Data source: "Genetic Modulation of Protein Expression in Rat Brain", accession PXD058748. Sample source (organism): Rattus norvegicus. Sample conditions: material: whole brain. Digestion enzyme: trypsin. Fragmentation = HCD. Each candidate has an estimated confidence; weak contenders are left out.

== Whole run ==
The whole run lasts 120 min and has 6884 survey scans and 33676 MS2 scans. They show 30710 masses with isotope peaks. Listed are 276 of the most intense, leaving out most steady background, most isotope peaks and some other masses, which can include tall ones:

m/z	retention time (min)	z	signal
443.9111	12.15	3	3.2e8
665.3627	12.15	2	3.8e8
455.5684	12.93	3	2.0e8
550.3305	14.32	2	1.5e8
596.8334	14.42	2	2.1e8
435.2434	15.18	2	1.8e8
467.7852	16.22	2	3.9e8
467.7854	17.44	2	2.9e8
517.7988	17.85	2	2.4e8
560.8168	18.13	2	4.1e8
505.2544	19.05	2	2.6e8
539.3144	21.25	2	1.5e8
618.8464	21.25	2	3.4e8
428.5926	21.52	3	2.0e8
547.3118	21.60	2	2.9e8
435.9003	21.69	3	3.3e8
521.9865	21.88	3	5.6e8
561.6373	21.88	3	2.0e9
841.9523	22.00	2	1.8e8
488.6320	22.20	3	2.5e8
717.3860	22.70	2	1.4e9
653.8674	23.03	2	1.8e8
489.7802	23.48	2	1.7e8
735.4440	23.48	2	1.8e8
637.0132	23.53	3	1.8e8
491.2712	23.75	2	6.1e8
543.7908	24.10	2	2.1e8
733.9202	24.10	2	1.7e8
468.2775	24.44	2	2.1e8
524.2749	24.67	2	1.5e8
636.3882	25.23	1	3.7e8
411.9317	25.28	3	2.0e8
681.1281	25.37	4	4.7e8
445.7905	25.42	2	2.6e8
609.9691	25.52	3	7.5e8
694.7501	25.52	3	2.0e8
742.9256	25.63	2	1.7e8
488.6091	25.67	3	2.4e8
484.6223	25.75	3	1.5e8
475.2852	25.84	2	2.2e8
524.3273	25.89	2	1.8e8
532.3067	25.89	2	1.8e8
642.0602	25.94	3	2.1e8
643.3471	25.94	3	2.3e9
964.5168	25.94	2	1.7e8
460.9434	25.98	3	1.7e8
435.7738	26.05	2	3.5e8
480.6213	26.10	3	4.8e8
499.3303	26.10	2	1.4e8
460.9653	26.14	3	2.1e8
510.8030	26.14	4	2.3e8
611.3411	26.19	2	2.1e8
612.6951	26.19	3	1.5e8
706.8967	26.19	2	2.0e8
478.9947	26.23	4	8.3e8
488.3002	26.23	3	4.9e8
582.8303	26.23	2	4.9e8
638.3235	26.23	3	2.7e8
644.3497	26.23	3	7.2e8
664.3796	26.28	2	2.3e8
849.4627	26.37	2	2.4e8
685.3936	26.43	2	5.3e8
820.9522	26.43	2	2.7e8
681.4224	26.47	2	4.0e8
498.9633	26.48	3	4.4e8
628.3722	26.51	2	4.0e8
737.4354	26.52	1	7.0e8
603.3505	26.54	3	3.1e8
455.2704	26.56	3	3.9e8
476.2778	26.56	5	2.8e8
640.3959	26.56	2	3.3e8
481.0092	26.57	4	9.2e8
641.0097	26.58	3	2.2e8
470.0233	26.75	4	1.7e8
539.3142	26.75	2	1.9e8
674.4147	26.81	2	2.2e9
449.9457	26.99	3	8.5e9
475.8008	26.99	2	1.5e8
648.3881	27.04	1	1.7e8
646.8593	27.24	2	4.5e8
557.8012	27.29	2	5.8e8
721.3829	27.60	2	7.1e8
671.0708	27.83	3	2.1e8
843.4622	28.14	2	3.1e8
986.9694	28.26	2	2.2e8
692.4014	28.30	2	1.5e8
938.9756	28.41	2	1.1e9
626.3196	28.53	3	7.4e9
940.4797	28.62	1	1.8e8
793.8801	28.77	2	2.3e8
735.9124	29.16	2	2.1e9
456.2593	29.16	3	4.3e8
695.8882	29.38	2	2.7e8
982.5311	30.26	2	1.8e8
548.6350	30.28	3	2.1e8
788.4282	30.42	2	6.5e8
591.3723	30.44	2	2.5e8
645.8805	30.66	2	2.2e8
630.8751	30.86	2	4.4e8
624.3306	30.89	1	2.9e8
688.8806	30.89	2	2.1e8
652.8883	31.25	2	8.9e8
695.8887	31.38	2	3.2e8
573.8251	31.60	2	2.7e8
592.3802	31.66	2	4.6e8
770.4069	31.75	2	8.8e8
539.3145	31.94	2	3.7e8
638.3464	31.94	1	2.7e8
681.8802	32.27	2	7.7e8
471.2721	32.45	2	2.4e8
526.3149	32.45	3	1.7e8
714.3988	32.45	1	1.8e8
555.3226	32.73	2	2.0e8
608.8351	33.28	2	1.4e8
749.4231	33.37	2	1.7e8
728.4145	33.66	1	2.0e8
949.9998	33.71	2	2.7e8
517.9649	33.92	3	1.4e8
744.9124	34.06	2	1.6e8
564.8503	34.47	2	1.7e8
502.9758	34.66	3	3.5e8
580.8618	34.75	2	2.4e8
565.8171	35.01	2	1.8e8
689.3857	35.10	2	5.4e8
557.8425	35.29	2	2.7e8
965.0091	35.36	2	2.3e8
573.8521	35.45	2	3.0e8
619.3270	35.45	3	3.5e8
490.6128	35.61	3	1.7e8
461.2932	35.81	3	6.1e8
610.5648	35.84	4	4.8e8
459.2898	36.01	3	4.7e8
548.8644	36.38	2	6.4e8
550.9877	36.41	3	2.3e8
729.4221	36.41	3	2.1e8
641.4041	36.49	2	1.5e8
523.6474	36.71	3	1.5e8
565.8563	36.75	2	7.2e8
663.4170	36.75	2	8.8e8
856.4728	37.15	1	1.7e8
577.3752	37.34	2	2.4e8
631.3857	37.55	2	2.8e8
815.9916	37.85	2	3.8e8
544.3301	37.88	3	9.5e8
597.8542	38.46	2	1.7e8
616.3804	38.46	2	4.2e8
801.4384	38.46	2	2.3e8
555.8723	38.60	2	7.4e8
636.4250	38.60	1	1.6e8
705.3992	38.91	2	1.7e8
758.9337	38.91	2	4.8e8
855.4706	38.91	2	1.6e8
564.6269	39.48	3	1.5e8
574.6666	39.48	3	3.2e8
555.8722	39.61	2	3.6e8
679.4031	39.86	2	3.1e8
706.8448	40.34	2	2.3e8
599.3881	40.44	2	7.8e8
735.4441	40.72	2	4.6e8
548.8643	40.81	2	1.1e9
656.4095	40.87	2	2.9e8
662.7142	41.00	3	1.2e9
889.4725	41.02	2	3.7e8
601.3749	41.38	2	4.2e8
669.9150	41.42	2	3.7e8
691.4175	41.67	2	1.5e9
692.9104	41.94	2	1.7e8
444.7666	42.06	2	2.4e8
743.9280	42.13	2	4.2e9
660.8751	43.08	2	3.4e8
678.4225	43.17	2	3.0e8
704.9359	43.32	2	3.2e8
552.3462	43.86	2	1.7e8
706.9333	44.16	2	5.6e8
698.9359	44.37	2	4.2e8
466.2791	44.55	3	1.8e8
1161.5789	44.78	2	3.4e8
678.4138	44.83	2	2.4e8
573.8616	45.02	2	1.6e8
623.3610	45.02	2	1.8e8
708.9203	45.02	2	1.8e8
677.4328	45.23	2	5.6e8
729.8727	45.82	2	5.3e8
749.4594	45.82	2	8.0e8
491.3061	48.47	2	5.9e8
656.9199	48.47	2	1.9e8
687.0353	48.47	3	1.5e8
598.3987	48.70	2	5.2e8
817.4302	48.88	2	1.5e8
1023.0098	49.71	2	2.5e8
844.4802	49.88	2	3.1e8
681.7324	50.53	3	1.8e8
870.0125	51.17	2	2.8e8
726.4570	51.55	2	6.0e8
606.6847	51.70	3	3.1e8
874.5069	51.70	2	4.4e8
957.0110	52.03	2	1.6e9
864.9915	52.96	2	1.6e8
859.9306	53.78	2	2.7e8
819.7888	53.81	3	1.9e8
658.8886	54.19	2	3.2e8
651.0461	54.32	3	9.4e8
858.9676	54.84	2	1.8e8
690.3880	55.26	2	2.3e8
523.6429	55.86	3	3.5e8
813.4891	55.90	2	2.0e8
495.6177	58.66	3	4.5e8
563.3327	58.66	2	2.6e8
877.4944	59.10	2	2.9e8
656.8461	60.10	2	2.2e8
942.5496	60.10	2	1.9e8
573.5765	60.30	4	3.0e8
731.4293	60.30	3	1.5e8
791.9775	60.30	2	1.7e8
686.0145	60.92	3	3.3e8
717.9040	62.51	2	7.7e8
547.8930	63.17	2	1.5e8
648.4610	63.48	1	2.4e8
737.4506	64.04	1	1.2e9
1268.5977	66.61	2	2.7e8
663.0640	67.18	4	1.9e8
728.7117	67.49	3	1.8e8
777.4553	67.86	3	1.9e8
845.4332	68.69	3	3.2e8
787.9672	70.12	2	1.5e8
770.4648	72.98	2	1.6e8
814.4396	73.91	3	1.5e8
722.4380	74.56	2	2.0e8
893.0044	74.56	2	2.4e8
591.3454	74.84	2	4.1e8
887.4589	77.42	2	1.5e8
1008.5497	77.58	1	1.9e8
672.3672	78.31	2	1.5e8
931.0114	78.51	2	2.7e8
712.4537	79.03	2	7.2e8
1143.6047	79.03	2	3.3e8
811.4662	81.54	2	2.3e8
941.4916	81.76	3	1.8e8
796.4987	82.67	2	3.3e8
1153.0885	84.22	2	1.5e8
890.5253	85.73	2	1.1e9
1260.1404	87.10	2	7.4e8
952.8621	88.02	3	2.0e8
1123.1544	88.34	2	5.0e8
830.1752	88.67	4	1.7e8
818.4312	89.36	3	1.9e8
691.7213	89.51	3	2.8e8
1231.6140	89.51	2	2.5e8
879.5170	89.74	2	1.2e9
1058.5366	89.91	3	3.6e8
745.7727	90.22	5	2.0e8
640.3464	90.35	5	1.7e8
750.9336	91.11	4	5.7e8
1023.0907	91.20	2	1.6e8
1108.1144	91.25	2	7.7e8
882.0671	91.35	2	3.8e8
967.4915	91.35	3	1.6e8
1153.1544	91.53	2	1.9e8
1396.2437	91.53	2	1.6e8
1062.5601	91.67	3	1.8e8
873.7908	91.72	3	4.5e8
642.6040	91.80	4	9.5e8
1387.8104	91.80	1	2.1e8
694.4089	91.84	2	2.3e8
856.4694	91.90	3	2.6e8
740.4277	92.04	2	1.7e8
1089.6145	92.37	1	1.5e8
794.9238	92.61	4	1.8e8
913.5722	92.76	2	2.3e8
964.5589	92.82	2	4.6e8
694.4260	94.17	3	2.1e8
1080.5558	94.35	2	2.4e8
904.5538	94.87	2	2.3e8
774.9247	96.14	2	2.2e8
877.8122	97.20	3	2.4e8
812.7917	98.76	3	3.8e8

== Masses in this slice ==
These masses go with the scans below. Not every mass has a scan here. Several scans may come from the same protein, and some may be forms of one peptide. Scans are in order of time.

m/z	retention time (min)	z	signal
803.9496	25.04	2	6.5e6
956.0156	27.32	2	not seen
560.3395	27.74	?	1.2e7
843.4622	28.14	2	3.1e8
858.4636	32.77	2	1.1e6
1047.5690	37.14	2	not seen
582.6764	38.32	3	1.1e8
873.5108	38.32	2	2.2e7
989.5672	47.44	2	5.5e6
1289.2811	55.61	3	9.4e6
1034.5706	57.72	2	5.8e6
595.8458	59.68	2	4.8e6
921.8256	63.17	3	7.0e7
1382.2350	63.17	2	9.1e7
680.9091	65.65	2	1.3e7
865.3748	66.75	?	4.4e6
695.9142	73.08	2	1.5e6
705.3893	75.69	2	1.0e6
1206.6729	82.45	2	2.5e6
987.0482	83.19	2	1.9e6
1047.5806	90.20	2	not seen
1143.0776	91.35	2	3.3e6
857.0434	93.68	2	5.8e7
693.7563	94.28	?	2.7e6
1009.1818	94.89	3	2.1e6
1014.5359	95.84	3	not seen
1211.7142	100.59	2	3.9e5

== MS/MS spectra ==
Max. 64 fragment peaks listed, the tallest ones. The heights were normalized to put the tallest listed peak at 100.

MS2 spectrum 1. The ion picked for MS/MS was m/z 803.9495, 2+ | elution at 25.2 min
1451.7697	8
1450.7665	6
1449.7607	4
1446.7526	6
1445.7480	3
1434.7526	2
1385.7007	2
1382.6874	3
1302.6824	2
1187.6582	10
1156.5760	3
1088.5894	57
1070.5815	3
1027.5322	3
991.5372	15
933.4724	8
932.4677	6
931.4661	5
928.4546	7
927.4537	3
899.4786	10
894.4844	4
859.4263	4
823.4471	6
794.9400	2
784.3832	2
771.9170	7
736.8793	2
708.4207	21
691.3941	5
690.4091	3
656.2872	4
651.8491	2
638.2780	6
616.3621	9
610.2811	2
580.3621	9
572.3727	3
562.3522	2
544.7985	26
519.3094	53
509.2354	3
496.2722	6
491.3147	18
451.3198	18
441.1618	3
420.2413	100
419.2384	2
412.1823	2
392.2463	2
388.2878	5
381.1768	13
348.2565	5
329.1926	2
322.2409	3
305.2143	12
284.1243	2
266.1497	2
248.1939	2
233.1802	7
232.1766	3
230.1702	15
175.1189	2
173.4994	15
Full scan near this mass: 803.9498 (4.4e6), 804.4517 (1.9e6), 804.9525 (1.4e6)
Assignment: [TMTpro]-DVPPADQEK[TMTpro]
Match probability: 99%
Assigned peaks:
266.1497 → PPA internal
284.1243 → PAD internal
305.2143 → tag ion
381.1768 → PPAD internal
392.2463 → a1
412.1823 → PADQ internal
420.2413 → b1
451.3198 → y1
491.3147 → a2
496.2722 → y6 2+
509.2354 → PPADQ internal
519.3094 → b2
544.7985 → y7 2+
562.3522 → y2-H2O
580.3621 → y2
616.3621 → b3
638.2780 → PPADQE internal
690.4091 → y3-H2O
691.3941 → y3-NH3
708.4207 → y3
794.9400 → precursor-H2O 2+
823.4471 → y4
894.4844 → y5
899.4786 → b6
991.5372 → y6
1027.5322 → b7
1070.5815 → y7-H2O
1088.5894 → y7
1156.5760 → b8
1187.6582 → y8

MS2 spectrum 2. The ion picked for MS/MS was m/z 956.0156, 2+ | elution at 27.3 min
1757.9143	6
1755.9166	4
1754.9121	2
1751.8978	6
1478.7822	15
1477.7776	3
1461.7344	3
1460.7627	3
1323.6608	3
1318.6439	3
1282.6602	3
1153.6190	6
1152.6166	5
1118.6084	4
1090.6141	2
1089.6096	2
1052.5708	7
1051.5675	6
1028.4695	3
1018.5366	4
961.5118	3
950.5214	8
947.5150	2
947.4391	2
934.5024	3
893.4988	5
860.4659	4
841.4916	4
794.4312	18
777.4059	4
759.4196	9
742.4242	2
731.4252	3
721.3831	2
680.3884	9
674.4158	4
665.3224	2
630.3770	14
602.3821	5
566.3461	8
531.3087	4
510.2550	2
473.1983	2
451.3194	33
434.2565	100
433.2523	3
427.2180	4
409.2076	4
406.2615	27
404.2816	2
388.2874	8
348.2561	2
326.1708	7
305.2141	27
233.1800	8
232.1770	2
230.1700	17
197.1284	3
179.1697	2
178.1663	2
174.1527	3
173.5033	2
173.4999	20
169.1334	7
Assignment: [TMTpro]-EPVETTGVNNDK[TMTpro]
Match probability: 99%
Assigned peaks:
169.1334 → PV-CO internal
197.1284 → PV internal
305.2141 → tag ion
326.1708 → PVE internal
406.2615 → a1
427.2180 → PVET internal
434.2565 → b1
451.3194 → y1
531.3087 → b2
566.3461 → y2
602.3821 → a3
630.3770 → b3
680.3884 → y3
731.4252 → a4
759.4196 → b4
777.4059 → y4-NH3
794.4312 → y4
860.4659 → b5
893.4988 → y5
950.5214 → y6
961.5118 → b6
1018.5366 → b7
1051.5675 → y7
1052.5708 → y7 M+1
1152.6166 → y8
1153.6190 → y8 M+1
1460.7627 → y11-NH3
1477.7776 → y11

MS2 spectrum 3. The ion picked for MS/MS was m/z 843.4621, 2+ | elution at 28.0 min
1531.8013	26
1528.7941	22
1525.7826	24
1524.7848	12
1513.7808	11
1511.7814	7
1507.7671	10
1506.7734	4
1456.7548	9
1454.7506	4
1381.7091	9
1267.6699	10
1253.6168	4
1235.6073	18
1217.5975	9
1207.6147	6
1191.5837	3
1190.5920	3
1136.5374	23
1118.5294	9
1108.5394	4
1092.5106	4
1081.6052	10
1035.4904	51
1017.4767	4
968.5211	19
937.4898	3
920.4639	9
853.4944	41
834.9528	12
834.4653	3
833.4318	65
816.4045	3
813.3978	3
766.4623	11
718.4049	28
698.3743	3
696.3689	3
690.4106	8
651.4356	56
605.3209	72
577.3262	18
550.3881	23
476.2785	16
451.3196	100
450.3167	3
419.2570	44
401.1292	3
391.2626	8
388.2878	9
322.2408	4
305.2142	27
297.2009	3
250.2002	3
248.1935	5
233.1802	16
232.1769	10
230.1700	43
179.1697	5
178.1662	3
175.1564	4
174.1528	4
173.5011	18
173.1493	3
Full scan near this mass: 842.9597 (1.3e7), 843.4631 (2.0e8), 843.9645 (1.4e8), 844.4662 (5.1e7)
Assignment: [TMTpro]-NGEIDSDTVK[TMTpro]
Match probability: 99%
Assigned peaks:
305.2142 → tag ion
391.2626 → a1
419.2570 → b1
451.3196 → y1
476.2785 → b2
550.3881 → y2
577.3262 → a3
605.3209 → b3
651.4356 → y3
690.4106 → a4
718.4049 → b4
766.4623 → y4
816.4045 → b5-NH3
833.4318 → b5
834.4653 → precursor-H2O 2+
834.9528 → precursor-NH3 2+
853.4944 → y5
920.4639 → b6
968.5211 → y6
1017.4767 → b7-H2O
1035.4904 → b7
1081.6052 → y7
1108.5394 → a8
1118.5294 → b8-H2O
1136.5374 → b8
1207.6147 → a9
1217.5975 → b9-H2O
1235.6073 → b9
1267.6699 → y9

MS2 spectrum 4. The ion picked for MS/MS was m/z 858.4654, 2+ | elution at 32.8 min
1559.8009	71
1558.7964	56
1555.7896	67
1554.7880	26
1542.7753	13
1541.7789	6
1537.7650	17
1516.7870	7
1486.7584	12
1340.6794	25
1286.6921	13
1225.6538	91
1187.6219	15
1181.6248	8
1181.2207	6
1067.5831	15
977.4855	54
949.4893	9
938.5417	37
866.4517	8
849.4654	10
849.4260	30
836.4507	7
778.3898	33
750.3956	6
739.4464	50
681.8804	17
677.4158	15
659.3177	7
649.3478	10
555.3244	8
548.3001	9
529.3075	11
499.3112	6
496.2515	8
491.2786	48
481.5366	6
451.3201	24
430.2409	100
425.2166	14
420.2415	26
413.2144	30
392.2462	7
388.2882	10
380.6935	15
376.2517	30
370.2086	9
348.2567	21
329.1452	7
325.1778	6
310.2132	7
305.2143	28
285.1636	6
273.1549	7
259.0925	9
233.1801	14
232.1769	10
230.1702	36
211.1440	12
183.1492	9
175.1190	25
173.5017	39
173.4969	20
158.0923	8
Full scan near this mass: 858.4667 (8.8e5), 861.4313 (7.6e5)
Assignment: [TMTpro]-ADGTEAQPLVPTGR
Match probability: 99%
Assigned peaks:
158.0923 → y1-NH3
175.1190 → y1
183.1492 → PL-CO internal
211.1440 → PL internal
305.2143 → tag ion
310.2132 → PLV internal
329.1452 → EAQ internal
348.2567 → a1
376.2517 → b1
413.2144 → y4-NH3
430.2409 → y4
491.2786 → b2
529.3075 → y5
548.3001 → b3
649.3478 → b4
739.4464 → y7
750.3956 → a5
778.3898 → b5
849.4260 → b6
849.4654 → precursor-H2O 2+
938.5417 → y9
949.4893 → a7
977.4855 → b7
1067.5831 → y10
1187.6219 → b9
1225.6538 → y12
1286.6921 → b10
1340.6794 → y13

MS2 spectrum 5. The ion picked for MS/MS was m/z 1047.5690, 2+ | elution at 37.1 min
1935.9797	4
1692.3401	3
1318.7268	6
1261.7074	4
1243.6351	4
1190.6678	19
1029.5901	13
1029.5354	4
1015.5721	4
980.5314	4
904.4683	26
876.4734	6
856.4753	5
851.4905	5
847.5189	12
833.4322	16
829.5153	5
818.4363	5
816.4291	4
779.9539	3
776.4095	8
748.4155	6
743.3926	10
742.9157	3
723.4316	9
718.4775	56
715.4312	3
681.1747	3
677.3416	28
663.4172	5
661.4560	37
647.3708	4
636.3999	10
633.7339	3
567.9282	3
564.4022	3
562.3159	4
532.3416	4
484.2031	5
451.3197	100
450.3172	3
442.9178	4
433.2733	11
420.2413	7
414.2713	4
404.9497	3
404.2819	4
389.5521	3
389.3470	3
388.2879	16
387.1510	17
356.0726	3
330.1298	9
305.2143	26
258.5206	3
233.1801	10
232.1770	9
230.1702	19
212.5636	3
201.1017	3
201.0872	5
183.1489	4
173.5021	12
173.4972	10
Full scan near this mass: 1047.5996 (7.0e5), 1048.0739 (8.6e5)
Assignment: [TMTpro]-QEDVGAPLEQSGQK[TMTpro]
Match probability: 99%
Assigned peaks:
305.2143 → tag ion
433.2733 → b1
451.3197 → y1
562.3159 → b2
636.3999 → y3
677.3416 → b3
723.4316 → y4
748.4155 → a4
776.4095 → b4
833.4322 → b5
851.4905 → y5
876.4734 → a6
904.4683 → b6
980.5314 → y6
1190.6678 → y8
1261.7074 → y9
1318.7268 → y10

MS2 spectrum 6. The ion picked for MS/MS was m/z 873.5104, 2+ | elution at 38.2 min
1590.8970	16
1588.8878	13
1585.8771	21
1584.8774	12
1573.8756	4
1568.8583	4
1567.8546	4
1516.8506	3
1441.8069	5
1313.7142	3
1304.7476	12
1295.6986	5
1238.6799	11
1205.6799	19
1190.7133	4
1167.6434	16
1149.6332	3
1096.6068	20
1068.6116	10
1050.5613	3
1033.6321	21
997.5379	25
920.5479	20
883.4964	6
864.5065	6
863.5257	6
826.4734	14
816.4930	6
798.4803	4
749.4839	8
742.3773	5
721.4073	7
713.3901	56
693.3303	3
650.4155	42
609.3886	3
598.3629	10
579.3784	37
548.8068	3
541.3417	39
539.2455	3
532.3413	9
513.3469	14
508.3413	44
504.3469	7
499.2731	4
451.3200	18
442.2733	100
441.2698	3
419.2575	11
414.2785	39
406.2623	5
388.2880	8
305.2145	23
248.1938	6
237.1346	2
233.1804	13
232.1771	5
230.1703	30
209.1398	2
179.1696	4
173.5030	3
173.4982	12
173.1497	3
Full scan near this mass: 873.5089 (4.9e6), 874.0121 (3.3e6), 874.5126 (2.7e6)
Assignment: [TMTpro]-HVGDLGNVAAGK[TMTpro]
Match probability: 99%
Assigned peaks:
305.2145 → tag ion
414.2785 → a1
442.2733 → b1
451.3200 → y1
499.2731 → b7 2+
508.3413 → y2
513.3469 → a2
541.3417 → b2
548.8068 → b8 2+
579.3784 → y3
598.3629 → b3
650.4155 → y4
713.3901 → b4
749.4839 → y5
798.4803 → a5
826.4734 → b5
863.5257 → y6
864.5065 → precursor-H2O 2+
883.4964 → b6
920.5479 → y7
997.5379 → b7
1033.6321 → y8
1068.6116 → a8
1096.6068 → b8
1149.6332 → b9-H2O
1167.6434 → b9
1205.6799 → y10
1238.6799 → b10
1295.6986 → b11
1304.7476 → y11

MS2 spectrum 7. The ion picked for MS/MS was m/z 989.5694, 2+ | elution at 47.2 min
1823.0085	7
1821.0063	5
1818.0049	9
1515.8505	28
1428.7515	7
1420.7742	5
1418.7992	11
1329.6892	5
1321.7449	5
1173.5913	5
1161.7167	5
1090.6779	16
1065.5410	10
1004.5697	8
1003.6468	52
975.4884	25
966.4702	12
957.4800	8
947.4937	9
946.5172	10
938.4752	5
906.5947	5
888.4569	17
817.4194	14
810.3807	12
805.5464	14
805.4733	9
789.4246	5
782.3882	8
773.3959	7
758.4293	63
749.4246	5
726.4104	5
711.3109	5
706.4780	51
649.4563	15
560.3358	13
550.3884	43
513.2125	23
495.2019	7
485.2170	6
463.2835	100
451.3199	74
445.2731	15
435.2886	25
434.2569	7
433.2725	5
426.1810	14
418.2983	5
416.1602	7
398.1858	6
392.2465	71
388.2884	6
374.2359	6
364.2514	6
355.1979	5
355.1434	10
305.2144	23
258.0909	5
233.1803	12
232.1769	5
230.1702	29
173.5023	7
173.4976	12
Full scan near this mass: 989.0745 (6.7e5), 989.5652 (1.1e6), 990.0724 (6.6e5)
Assignment: [TMTpro]-SAPPC[Carbamidomethyl]ASPTVGVVK[TMTpro]
Match probability: 99%
Assigned peaks:
258.0909 → PC[Carbamidomethyl] internal
305.2144 → tag ion
355.1434 → PPC[Carbamidomethyl] internal
355.1979 → PTVG internal
364.2514 → a1
392.2465 → b1
416.1602 → PC[Carbamidomethyl]AS internal
426.1810 → APPC[Carbamidomethyl] internal
435.2886 → a2
445.2731 → b2-H2O
451.3199 → y1
463.2835 → b2
513.2125 → PPC[Carbamidomethyl]AS internal
550.3884 → y2
560.3358 → b3
649.4563 → y3
706.4780 → y4
749.4246 → y12-H2O 2+
758.4293 → y12 2+
789.4246 → a5
805.5464 → y5
817.4194 → b5
888.4569 → b6
906.5947 → y6
947.4937 → a7
957.4800 → b7-H2O
975.4884 → b7
1003.6468 → y7
1090.6779 → y8
1161.7167 → y9
1173.5913 → b9
1321.7449 → y10
1329.6892 → b11
1418.7992 → y11
1428.7515 → b12
1515.8505 → y12

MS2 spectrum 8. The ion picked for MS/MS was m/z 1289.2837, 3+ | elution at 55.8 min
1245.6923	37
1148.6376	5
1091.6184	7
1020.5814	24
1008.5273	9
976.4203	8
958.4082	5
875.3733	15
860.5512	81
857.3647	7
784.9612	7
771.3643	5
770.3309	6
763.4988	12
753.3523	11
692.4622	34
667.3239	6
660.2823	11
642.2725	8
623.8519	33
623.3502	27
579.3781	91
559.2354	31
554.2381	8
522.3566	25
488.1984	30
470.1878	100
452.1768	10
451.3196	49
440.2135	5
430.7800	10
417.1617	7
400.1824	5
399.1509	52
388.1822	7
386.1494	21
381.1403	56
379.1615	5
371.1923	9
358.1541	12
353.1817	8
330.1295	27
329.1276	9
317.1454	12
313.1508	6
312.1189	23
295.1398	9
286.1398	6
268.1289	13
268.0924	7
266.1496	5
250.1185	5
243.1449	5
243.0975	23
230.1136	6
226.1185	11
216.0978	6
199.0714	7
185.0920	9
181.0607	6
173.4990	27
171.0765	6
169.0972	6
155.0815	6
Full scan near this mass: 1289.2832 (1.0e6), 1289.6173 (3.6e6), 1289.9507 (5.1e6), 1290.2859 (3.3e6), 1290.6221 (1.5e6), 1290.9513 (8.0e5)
Assignment: [Acetyl]-AESSAATQSPSVSSSSSGAEPSTLGGGGGSPGAC[Carbamidomethyl]PALGAK[TMTpro]
Match probability: 90%
Assigned peaks:
155.0815 → PG internal
169.0972 → PA internal
185.0920 → SP internal
216.0978 → QS internal
226.1185 → PGA internal
230.1136 → TQ internal
243.0975 → b2
268.1289 → PST-H2O internal
286.1398 → PST internal
295.1398 → QSP-H2O internal
312.1189 → b3-H2O
313.1508 → QSP internal
317.1454 → TQS internal
329.1276 → AC[Carbamidomethyl]P internal
330.1295 → b3
371.1923 → SPSV internal
386.1494 → PGAC[Carbamidomethyl] internal
388.1822 → ATQS internal
399.1509 → b4-H2O
400.1824 → QSPS internal
417.1617 → b4
430.7800 → y6 2+
451.3196 → y1
470.1878 → b5-H2O
488.1984 → b5
522.3566 → y2
554.2381 → PGAC[Carbamidomethyl]PA internal
559.2354 → b6
579.3781 → y3
623.3502 → y10 2+
623.8519 → y10 2+ M+1
642.2725 → b7-H2O
660.2823 → b7
692.4622 → y4
763.4988 → y5
770.3309 → b8-H2O
857.3647 → b9-H2O
860.5512 → y6
875.3733 → b9
1008.5273 → y20 2+
1020.5814 → y7
1091.6184 → y8
1148.6376 → y9
1245.6923 → y10

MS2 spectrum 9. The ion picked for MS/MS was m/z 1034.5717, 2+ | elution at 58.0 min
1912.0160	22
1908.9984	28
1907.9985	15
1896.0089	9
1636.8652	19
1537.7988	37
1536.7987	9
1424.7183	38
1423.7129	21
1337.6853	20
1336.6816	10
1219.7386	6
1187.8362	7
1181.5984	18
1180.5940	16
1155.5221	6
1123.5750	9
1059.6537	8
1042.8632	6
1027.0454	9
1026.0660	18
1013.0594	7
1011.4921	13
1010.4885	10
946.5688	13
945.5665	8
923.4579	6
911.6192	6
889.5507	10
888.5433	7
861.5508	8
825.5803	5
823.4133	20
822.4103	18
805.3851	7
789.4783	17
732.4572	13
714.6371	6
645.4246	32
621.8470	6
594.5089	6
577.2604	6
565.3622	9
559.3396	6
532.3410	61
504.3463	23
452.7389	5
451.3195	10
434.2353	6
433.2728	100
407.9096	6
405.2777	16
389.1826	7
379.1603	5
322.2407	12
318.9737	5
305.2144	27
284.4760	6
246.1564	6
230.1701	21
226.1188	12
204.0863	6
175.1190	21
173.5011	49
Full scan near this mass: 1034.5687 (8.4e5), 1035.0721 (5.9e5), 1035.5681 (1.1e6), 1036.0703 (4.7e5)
Assignment: [TMTpro]-QVISGVGISTPQYSTAR
Match probability: 99%
Assigned peaks:
175.1190 → y1
226.1188 → PQ internal
246.1564 → y2
305.2144 → tag ion
379.1603 → QYS internal
389.1826 → PQY internal
405.2777 → a1
433.2728 → b1
434.2353 → y4
504.3463 → a2
532.3410 → b2
577.2604 → PQYST internal
645.4246 → b3
732.4572 → b4
789.4783 → b5
805.3851 → y7-NH3
822.4103 → y7
888.5433 → b6
923.4579 → y8
945.5665 → b7
1010.4885 → y9
1011.4921 → y9 M+1
1026.0660 → precursor-NH3 2+
1123.5750 → y10
1180.5940 → y11
1181.5984 → y11 M+1
1336.6816 → y13
1423.7129 → y14
1536.7987 → y15

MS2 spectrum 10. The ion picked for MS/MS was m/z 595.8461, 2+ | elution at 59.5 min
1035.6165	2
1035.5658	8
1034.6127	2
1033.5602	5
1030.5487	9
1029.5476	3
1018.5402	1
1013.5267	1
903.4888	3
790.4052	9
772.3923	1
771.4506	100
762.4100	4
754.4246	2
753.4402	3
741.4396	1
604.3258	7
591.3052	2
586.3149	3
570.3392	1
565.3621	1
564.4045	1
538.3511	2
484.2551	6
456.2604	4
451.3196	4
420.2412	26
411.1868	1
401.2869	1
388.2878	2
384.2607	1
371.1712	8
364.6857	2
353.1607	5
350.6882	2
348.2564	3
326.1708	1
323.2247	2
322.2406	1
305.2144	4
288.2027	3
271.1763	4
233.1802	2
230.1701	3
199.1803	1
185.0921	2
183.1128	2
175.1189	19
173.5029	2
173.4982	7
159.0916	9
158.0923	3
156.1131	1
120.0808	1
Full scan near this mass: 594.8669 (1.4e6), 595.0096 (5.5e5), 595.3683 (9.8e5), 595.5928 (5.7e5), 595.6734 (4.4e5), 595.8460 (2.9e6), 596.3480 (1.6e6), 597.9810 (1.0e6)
Assignment: [TMTpro]-DPSWIIR
Match probability: 99%
Assigned peaks:
158.0923 → y1-NH3
159.0916 → immonium W
175.1189 → y1
185.0921 → PS internal
271.1763 → y2-NH3
288.2027 → y2
305.2144 → tag ion
353.1607 → PSW-H2O internal
371.1712 → PSW internal
384.2607 → y3-NH3
401.2869 → y3
420.2412 → b1
484.2551 → PSWI internal
570.3392 → y4-NH3
586.3149 → b3-H2O
604.3258 → b3
753.4402 → y6-H2O
754.4246 → y6-NH3
762.4100 → a4
771.4506 → y6
772.3923 → b4-H2O
790.4052 → b4
903.4888 → b5

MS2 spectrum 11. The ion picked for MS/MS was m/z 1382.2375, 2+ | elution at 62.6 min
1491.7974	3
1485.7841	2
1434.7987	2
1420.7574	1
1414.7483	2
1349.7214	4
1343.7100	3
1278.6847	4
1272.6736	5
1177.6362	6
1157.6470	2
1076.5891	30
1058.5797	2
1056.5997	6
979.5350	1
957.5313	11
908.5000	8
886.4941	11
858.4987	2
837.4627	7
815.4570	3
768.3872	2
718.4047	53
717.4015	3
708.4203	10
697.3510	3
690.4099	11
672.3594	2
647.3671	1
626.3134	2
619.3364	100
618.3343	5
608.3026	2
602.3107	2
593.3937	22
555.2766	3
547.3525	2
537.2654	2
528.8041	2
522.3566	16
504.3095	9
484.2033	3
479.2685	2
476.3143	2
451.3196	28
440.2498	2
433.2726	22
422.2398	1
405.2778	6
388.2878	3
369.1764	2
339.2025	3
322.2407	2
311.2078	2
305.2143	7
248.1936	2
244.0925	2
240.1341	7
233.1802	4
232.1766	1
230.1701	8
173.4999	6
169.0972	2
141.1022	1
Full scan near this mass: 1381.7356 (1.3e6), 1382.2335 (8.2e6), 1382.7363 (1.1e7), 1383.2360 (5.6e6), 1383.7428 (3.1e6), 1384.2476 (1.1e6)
Assignment: [TMTpro]-QADVPAAVTDAAATTPAAEDAAK[TMTpro]
Match probability: 99%
Assigned peaks:
141.1022 → PA-CO internal
169.0972 → PA internal
240.1341 → PAA internal
305.2143 → tag ion
339.2025 → VPAA internal
369.1764 → PAAE internal
405.2778 → a1
433.2726 → b1
440.2498 → PAAVT internal
451.3196 → y1
476.3143 → a2
484.2033 → PAAED internal
504.3095 → b2
522.3566 → y2
555.2766 → PAAVTD internal
593.3937 → y3
602.3107 → b3-NH3
619.3364 → b3
690.4099 → y4-H2O
708.4203 → y4
718.4047 → b4
815.4570 → b5
837.4627 → y5
858.4987 → a6
886.4941 → b6
908.5000 → y6
957.5313 → b7
979.5350 → y7
1056.5997 → b8
1058.5797 → y8-H2O
1076.5891 → y8
1157.6470 → b9
1177.6362 → y9
1272.6736 → b10
1278.6847 → y10
1343.7100 → b11
1349.7214 → y11
1414.7483 → b12
1420.7574 → y12
1485.7841 → b13
1491.7974 → y13

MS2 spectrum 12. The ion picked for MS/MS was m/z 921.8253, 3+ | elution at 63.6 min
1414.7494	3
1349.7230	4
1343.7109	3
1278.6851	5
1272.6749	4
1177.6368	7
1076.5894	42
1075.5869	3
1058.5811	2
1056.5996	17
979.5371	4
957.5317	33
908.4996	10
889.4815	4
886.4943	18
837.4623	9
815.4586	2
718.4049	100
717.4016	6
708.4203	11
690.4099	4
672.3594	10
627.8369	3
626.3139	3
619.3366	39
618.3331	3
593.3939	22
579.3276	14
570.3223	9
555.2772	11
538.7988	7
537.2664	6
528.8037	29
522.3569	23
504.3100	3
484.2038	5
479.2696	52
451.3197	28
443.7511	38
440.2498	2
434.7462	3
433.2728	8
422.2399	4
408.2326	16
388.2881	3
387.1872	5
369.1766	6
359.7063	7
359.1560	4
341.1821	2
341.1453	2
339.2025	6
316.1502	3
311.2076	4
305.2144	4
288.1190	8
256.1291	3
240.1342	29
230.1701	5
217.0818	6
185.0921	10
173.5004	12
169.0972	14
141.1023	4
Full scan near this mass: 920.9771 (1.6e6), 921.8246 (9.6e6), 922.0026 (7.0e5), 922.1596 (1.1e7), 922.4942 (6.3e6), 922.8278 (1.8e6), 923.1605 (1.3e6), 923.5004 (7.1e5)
The same neutral mass as scan 11, in a different charge state. Shared peaks include scan 11's y4, y5, y6, y7, y8, y9, y10 and y11.
Assignment: [TMTpro]-QADVPAAVTDAAATTPAAEDAAK[TMTpro]
Match probability: 99%
Assigned peaks:
141.1023 → PA-CO internal
169.0972 → PA internal
217.0818 → TD internal
240.1342 → PAA internal
288.1190 → TDA internal
305.2144 → tag ion
316.1502 → VTD internal
339.2025 → VPAA internal
341.1821 → TPAA internal
359.1560 → TDAA internal
369.1766 → PAAE internal
387.1872 → AVTD internal
433.2728 → b1
440.2498 → PAAVT internal
451.3197 → y1
484.2038 → PAAED internal
504.3100 → b2
522.3569 → y2
538.7988 → y8 2+
555.2772 → PAAVTD internal
593.3939 → y3
619.3366 → b3
690.4099 → y4-H2O
708.4203 → y4
718.4049 → b4
815.4586 → b5
837.4623 → y5
886.4943 → b6
908.4996 → y6
957.5317 → b7
979.5371 → y7
1056.5996 → b8
1058.5811 → y8-H2O
1076.5894 → y8
1177.6368 → y9
1272.6749 → b10
1278.6851 → y10
1343.7109 → b11
1349.7230 → y11
1414.7494 → b12

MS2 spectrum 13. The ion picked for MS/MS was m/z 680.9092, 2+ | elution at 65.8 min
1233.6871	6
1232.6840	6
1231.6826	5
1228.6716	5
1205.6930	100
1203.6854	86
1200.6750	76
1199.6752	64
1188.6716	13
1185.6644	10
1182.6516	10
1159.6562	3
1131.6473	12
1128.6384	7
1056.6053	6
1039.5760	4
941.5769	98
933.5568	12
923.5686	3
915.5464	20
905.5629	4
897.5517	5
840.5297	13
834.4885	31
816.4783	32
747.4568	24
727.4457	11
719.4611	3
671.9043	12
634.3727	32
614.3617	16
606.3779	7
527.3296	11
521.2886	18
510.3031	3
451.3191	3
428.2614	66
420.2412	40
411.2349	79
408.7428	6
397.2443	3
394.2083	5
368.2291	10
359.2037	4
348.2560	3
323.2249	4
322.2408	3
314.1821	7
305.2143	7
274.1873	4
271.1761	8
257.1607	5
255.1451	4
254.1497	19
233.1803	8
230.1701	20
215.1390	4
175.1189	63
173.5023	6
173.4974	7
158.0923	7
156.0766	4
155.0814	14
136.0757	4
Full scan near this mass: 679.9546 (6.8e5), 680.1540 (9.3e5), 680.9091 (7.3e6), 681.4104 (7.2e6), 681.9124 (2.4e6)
Assignment: [TMTpro]-DTLLSVPGVR
Match probability: 99%
Assigned peaks:
155.0814 → PG internal
158.0923 → y1-NH3
175.1189 → y1
215.1390 → TL internal
254.1497 → VPG internal
257.1607 → y2-NH3
274.1873 → y2
305.2143 → tag ion
314.1821 → y3-NH3
397.2443 → LSVP internal
411.2349 → y4-NH3
420.2412 → b1
428.2614 → y4
510.3031 → y5-NH3
521.2886 → b2
527.3296 → y5
606.3779 → a3
614.3617 → y6
634.3727 → b3
671.9043 → precursor-H2O 2+
719.4611 → a4
727.4457 → y7
747.4568 → b4
816.4783 → b5-H2O
834.4885 → b5
840.5297 → y8
905.5629 → a6
915.5464 → b6-H2O
923.5686 → y9-H2O
933.5568 → b6
941.5769 → y9

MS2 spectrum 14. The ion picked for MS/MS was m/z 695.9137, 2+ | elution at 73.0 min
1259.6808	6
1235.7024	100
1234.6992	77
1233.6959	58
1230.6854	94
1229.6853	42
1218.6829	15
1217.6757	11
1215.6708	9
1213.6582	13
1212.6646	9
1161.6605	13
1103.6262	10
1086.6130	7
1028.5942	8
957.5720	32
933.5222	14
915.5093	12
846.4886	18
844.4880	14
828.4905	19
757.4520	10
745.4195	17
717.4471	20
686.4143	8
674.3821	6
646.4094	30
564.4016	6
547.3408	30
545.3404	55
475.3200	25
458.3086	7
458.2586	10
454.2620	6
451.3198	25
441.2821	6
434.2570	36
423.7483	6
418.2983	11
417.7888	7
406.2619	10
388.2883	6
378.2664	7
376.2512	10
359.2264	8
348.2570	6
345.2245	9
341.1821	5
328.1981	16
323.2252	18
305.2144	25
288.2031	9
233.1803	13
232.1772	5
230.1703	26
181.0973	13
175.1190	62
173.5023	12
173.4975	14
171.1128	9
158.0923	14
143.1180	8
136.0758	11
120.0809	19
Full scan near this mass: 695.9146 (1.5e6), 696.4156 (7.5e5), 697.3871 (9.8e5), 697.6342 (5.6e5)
Assignment: [TMTpro]-ELVAESLGIR
Match probability: 99%
Assigned peaks:
158.0923 → y1-NH3
175.1190 → y1
288.2031 → y2
305.2144 → tag ion
328.1981 → y3-NH3
345.2245 → y3
406.2619 → a1
434.2570 → b1
441.2821 → y4-NH3
458.3086 → y4
545.3404 → y5
547.3408 → b2
646.4094 → b3
674.3821 → y6
717.4471 → b4
745.4195 → y7
844.4880 → y8
846.4886 → b5
915.5093 → b6-H2O
933.5222 → b6
957.5720 → y9
1028.5942 → b7-H2O
1103.6262 → b8

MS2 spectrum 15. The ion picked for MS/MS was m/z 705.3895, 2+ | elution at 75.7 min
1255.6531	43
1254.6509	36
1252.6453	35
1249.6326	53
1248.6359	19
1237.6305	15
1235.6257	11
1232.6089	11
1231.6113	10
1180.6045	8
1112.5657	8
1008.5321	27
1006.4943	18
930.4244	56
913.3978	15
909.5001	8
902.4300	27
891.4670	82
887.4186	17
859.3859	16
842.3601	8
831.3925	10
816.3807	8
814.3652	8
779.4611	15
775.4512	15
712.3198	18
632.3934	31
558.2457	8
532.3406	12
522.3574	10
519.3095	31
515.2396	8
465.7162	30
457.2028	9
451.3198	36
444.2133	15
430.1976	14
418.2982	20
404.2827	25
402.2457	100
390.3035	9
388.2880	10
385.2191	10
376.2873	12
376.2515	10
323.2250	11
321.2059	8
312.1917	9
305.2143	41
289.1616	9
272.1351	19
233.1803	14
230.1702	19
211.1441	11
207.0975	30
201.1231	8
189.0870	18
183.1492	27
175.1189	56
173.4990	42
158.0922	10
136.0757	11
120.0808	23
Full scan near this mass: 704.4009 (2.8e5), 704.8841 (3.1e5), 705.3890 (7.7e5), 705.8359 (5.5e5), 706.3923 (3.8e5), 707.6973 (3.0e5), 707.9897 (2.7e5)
Assignment: [TMTpro]-VDLFNDLNR
Match probability: 99%
Assigned peaks:
120.0808 → immonium F
158.0922 → y1-NH3
175.1189 → y1
272.1351 → y2-NH3
289.1616 → y2
305.2143 → tag ion
376.2873 → a1
385.2191 → y3-NH3
402.2457 → y3
404.2827 → b1
457.2028 → NDLN internal
519.3095 → b2
632.3934 → b3
779.4611 → b4
891.4670 → y7
1006.4943 → y8
1008.5321 → b6

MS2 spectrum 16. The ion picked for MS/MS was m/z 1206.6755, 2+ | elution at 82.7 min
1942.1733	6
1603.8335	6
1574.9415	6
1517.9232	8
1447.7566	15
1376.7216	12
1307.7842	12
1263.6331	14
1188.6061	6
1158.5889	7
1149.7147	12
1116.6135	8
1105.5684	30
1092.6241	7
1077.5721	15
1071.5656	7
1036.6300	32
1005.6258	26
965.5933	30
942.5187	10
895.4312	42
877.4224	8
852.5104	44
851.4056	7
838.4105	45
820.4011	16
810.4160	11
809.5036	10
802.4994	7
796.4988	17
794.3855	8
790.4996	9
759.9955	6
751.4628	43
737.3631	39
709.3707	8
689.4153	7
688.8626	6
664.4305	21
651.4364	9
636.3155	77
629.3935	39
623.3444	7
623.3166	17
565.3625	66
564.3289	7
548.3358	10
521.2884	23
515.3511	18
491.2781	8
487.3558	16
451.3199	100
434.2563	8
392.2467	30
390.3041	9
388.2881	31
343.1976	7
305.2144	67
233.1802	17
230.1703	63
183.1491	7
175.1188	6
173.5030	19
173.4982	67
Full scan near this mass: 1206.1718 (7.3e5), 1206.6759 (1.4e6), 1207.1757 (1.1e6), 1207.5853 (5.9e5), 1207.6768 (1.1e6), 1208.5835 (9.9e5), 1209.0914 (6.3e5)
Assignment: [TMTpro]-SEDTTGPITGLALTSVNK[TMTpro]
Match probability: 99%
Assigned peaks:
305.2144 → tag ion
343.1976 → TGLA internal
392.2467 → b1
451.3199 → y1
521.2884 → b2
548.3358 → y2-NH3
565.3625 → y2
636.3155 → b3
664.4305 → y3
709.3707 → a4
737.3631 → b4
751.4628 → y4
810.4160 → a5
820.4011 → b5-H2O
838.4105 → b5
852.5104 → y5
877.4224 → b6-H2O
895.4312 → b6
965.5933 → y6
1036.6300 → y7
1077.5721 → a8
1105.5684 → b8
1149.7147 → y8
1188.6061 → b9-H2O
1263.6331 → b10
1307.7842 → y10
1376.7216 → b11
1447.7566 → b12
1517.9232 → y12
1574.9415 → y13

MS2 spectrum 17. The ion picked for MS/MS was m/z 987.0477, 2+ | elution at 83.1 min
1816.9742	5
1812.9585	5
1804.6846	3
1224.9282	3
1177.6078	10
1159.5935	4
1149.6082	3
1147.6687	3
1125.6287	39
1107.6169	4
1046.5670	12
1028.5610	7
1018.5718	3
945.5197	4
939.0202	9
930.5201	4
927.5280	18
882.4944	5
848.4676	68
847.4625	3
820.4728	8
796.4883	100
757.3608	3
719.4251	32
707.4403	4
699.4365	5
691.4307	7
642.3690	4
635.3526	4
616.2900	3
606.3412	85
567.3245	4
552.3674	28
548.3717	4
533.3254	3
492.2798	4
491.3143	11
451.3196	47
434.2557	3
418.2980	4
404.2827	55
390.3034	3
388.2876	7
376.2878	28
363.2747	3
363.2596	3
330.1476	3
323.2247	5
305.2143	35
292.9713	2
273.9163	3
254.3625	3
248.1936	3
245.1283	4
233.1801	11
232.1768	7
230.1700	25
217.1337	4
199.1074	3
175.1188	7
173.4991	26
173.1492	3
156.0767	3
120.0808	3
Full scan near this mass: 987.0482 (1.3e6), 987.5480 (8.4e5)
Assignment: [TMTpro]-VSDIEPTMPFTK[TMTpro]
Match probability: 99%
Assigned peaks:
120.0808 → immonium F
199.1074 → PT internal
217.1337 → PF-CO internal
245.1283 → PF internal
305.2143 → tag ion
330.1476 → PTM internal
376.2878 → a1
404.2827 → b1
451.3196 → y1
491.3143 → b2
552.3674 → y2
606.3412 → b3
691.4307 → a4
699.4365 → y3
719.4251 → b4
796.4883 → y4
820.4728 → a5
848.4676 → b5
927.5280 → y5
945.5197 → b6
1018.5718 → a7
1046.5670 → b7
1107.6169 → y7-H2O
1125.6287 → y7
1149.6082 → a8
1159.5935 → b8-H2O
1177.6078 → b8

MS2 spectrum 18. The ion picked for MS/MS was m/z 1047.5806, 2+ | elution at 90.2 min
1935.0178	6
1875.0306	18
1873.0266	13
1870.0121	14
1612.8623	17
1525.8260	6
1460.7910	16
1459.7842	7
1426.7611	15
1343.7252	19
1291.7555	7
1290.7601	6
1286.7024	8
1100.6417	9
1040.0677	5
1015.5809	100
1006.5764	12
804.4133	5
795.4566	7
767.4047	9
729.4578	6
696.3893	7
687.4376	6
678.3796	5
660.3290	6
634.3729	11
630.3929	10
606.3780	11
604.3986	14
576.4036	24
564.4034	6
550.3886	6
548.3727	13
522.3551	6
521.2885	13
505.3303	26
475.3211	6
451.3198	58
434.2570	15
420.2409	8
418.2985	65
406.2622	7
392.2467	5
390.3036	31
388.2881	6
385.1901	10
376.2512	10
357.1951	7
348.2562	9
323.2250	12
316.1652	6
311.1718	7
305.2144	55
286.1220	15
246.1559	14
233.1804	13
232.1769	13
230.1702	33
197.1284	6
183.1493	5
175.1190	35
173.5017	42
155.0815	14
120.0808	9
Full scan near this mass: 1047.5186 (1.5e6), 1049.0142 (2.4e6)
Assignment: [TMTpro]-ISVM[Oxidation]GGEQAATVLATVAR
Match probability: 99%
Assigned peaks:
175.1190 → y1
246.1559 → y2
305.2144 → tag ion
390.3036 → a1
418.2985 → b1
505.3303 → b2
576.4036 → a3
604.3986 → b3
630.3929 → y6
687.4376 → b4-CH4SO
729.4578 → y7
1015.5809 → precursor-CH4SO 2+
1100.6417 → y11
1286.7024 → y13
1343.7252 → y14
1426.7611 → y15-CH4SO
1525.8260 → y16-CH4SO
1612.8623 → y17-CH4SO

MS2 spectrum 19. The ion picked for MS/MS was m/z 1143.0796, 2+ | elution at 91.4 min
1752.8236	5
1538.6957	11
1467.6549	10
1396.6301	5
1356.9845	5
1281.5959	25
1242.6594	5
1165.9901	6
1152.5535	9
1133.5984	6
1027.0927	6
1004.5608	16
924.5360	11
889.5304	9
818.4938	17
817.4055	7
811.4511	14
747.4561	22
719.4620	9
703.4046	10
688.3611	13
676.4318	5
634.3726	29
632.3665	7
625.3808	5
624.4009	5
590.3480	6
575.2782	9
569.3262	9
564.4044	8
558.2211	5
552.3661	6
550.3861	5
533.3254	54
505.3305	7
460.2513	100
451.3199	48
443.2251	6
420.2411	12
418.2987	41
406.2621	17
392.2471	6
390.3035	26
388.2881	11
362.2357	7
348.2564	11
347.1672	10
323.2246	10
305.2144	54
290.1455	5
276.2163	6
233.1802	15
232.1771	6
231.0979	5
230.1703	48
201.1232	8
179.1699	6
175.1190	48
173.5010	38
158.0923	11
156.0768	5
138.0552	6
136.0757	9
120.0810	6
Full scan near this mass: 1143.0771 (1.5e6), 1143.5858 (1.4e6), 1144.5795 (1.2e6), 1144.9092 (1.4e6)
Assignment: [TMTpro]-IDTIAADESFTELDLGDR
Match probability: 99%
Assigned peaks:
120.0810 → immonium F
158.0923 → y1-NH3
175.1190 → y1
231.0979 → TE internal
290.1455 → y2
305.2144 → tag ion
347.1672 → y3
390.3035 → a1
418.2987 → b1
443.2251 → y4-NH3
460.2513 → y4
505.3305 → a2
533.3254 → b2
575.2782 → y5
634.3726 → b3
688.3611 → y6
719.4620 → a4
747.4561 → b4
817.4055 → y7
818.4938 → b5
889.5304 → b6
1004.5608 → b7
1133.5984 → b8
1152.5535 → y10
1281.5959 → y11
1396.6301 → y12
1467.6549 → y13
1538.6957 → y14
1752.8236 → y16

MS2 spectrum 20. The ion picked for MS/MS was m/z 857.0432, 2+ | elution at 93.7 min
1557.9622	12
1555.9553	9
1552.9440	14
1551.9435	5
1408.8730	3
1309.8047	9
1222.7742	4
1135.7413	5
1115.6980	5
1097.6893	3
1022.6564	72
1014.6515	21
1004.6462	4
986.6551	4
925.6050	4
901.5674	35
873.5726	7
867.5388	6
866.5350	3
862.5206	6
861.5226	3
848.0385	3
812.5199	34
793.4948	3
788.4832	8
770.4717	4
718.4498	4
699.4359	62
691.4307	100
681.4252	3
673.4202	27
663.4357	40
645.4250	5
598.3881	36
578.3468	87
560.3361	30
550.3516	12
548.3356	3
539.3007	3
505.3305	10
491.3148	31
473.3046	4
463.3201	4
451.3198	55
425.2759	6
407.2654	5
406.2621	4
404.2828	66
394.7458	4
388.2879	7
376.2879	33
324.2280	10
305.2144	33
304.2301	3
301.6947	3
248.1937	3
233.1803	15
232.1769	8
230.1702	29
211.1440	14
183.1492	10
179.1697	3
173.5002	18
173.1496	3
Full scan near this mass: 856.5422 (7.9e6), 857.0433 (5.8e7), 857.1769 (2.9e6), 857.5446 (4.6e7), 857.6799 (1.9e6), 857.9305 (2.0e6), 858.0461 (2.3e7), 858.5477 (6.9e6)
Assignment: [TMTpro]-VSSLPIITFK[TMTpro]
Match probability: 99%
Assigned peaks:
183.1492 → LP-CO internal
211.1440 → LP internal
305.2144 → tag ion
324.2280 → LPI internal
376.2879 → a1
404.2828 → b1
425.2759 → PIIT internal
451.3198 → y1
463.3201 → a2
473.3046 → b2-H2O
491.3148 → b2
550.3516 → a3
560.3361 → b3-H2O
578.3468 → b3
598.3881 → y2
663.4357 → a4
673.4202 → b4-H2O
681.4252 → y3-H2O
691.4307 → b4
699.4359 → y3
770.4717 → b5-H2O
788.4832 → b5
812.5199 → y4
848.0385 → precursor-H2O 2+
873.5726 → a6
901.5674 → b6
925.6050 → y5
986.6551 → a7
1004.6462 → y6-H2O
1014.6515 → b7
1022.6564 → y6
1097.6893 → b8-H2O
1115.6980 → b8
1135.7413 → y7
1222.7742 → y8
1309.8047 → y9

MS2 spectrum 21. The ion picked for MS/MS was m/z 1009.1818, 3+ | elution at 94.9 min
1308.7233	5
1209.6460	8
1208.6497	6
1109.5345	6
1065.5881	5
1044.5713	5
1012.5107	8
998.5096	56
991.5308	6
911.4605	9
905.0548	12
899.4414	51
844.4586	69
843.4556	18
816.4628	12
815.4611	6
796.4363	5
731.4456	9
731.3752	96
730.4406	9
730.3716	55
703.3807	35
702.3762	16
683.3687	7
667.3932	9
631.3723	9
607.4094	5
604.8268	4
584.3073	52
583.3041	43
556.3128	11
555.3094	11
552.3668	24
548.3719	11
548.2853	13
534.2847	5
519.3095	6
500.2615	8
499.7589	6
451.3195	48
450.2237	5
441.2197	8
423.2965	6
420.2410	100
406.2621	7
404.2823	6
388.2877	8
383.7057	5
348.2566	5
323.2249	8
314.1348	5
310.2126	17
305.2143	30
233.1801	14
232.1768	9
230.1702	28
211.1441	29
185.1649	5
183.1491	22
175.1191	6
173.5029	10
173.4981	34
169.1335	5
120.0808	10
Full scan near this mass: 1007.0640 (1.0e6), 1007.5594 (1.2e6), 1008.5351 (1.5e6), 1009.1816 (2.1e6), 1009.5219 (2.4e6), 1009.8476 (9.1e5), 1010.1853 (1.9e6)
Assignment: [TMTpro]-TYNTDVPLVLMNSFNTDEDTK[TMTpro]
Match probability: 99%
Assigned peaks:
120.0808 → immonium F
305.2143 → tag ion
310.2126 → VPL internal
406.2621 → b1
423.2965 → PLVL internal
451.3195 → y1
552.3668 → y2
667.3932 → y3
683.3687 → b3
796.4363 → y4
899.4414 → b5
911.4605 → y5
998.5096 → b6
1012.5107 → y6
1109.5345 → y7-NH3
1208.6497 → b8
1209.6460 → b8 M+1

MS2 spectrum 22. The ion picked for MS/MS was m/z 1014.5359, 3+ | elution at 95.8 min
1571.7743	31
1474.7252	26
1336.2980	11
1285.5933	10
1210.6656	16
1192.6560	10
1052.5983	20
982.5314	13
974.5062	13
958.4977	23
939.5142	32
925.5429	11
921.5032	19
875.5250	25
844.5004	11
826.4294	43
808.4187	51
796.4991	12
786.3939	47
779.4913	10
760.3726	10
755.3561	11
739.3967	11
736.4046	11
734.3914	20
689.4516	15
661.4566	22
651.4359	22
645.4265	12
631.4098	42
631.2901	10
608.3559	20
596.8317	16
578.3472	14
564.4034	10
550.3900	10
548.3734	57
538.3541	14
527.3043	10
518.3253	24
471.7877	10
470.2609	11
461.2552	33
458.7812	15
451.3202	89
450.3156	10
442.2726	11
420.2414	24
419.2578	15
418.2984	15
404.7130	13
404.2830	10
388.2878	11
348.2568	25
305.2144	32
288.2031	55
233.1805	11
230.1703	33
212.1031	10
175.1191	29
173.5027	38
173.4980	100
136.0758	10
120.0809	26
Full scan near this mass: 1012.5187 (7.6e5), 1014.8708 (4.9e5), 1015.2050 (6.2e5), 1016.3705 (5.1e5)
Assignment: [TMTpro]-TTTMSILTGLFPPTSGSATIYGHDIR
Match probability: 90%
Assigned peaks:
120.0809 → immonium F
136.0758 → immonium Y
175.1191 → y1
288.2031 → y2
305.2144 → tag ion
608.3559 → b3
739.3967 → b4
760.3726 → y6
786.3939 → y15 2+
808.4187 → b5-H2O
826.4294 → b5
921.5032 → b6-H2O
939.5142 → b6
974.5062 → y8
1052.5983 → b7
1192.6560 → b9-H2O
1210.6656 → b9
1474.7252 → y14
1571.7743 → y15

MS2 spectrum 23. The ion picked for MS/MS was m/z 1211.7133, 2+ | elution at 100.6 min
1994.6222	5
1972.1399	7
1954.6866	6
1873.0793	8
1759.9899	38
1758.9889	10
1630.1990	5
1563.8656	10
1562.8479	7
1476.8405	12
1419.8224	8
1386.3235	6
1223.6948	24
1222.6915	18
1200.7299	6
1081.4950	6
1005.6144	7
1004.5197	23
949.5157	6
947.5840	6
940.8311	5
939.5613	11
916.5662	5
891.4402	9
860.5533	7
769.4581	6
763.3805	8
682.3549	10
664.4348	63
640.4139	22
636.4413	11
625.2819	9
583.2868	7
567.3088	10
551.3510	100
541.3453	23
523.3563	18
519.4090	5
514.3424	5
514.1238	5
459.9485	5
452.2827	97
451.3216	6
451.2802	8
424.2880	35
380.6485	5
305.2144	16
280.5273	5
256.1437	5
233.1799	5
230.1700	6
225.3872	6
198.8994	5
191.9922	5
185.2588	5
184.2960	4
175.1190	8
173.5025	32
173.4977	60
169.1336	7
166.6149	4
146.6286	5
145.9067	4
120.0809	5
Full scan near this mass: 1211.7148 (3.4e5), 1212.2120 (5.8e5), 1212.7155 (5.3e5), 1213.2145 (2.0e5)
Assignment: [TMTpro]-FVLPVSGPVPWGIEVPGVIR
Match probability: 99%
Assigned peaks:
120.0809 → immonium F
175.1190 → y1
305.2144 → tag ion
424.2880 → a1
452.2827 → b1
523.3563 → a2
541.3453 → y5
551.3510 → b2
583.2868 → PWGIE internal
636.4413 → a3
640.4139 → y6
664.4348 → b3
682.3549 → PWGIEV internal
769.4581 → y7
860.5533 → b5
939.5613 → y9
947.5840 → b6
1200.7299 → b9
1222.6915 → y11
1223.6948 → y11 M+1
1758.9889 → y17

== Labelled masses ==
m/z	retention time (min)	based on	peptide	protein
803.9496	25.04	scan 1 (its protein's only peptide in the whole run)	[TMTpro]-DVPPADQEK[TMTpro]	Ppp2r5c (rests on one peptide)
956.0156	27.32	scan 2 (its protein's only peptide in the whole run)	[TMTpro]-EPVETTGVNNDK[TMTpro]	Ciapin1 (rests on one peptide)
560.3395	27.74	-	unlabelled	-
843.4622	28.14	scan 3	[TMTpro]-NGEIDSDTVK[TMTpro]	Pfkp
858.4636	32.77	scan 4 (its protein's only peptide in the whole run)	[TMTpro]-ADGTEAQPLVPTGR	Tyk2 (rests on one peptide)
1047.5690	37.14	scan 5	[TMTpro]-QEDVGAPLEQSGQK[TMTpro]	Epidermal growth factor receptor kinase substrate 8-like protein 2 (A6HXU8)
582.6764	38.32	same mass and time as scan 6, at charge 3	[TMTpro]-HVGDLGNVAAGK[TMTpro]	Sod1
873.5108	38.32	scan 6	[TMTpro]-HVGDLGNVAAGK[TMTpro]	Sod1
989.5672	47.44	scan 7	[TMTpro]-SAPPC[Carbamidomethyl]ASPTVGVVK[TMTpro]	C2cd5
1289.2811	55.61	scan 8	[Acetyl]-AESSAATQSPSVSSSSSGAEPSTLGGGGGSPGAC[Carbamidomethyl]PALGAK[TMTpro]	Rtn3
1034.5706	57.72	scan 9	[TMTpro]-QVISGVGISTPQYSTAR	Pclo
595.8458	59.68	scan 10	[TMTpro]-DPSWIIR	Pitrm1
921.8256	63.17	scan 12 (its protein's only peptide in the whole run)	[TMTpro]-QADVPAAVTDAAATTPAAEDAAK[TMTpro]	Gap43 (rests on one peptide)
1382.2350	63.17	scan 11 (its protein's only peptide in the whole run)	[TMTpro]-QADVPAAVTDAAATTPAAEDAAK[TMTpro]	Gap43 (rests on one peptide)
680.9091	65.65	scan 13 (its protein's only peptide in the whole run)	[TMTpro]-DTLLSVPGVR	Slc30a3 (rests on one peptide)
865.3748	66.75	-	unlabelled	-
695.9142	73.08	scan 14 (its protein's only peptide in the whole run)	[TMTpro]-ELVAESLGIR	Trip10 (rests on one peptide)
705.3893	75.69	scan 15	[TMTpro]-VDLFNDLNR	C2cd5
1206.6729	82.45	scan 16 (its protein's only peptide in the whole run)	[TMTpro]-SEDTTGPITGLALTSVNK[TMTpro]	Gbf1 (rests on one peptide)
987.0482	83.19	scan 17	[TMTpro]-VSDIEPTMPFTK[TMTpro]	Pitrm1
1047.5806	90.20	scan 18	[TMTpro]-ISVM[Oxidation]GGEQAATVLATVAR	Mccc2
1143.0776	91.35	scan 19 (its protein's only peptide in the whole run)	[TMTpro]-IDTIAADESFTELDLGDR	Epha5 (rests on one peptide)
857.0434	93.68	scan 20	[TMTpro]-VSSLPIITFK[TMTpro]	Ctsd
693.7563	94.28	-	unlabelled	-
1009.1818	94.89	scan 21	[TMTpro]-TYNTDVPLVLMNSFNTDEDTK[TMTpro]	Ugp2
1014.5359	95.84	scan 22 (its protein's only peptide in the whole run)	[TMTpro]-TTTMSILTGLFPPTSGSATIYGHDIR	Abca2 (rests on one peptide)
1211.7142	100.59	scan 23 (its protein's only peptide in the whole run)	[TMTpro]-FVLPVSGPVPWGIEVPGVIR	Oscp1 (rests on one peptide)

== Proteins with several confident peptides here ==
- Scans 7 and 15: 2 peptides of C2 calcium-dependent domain containing 5 (C2cd5, A0ABK0LND7). These scans cover residues 128-136 and 976-989 of its 1111 residues.
- Scans 10 and 17: 2 peptides of Presequence protease, mitochondrial (Pitrm1, A0A0G2K6D5). These scans cover residues 561-572 and 1029-1035 of its 1035 residues.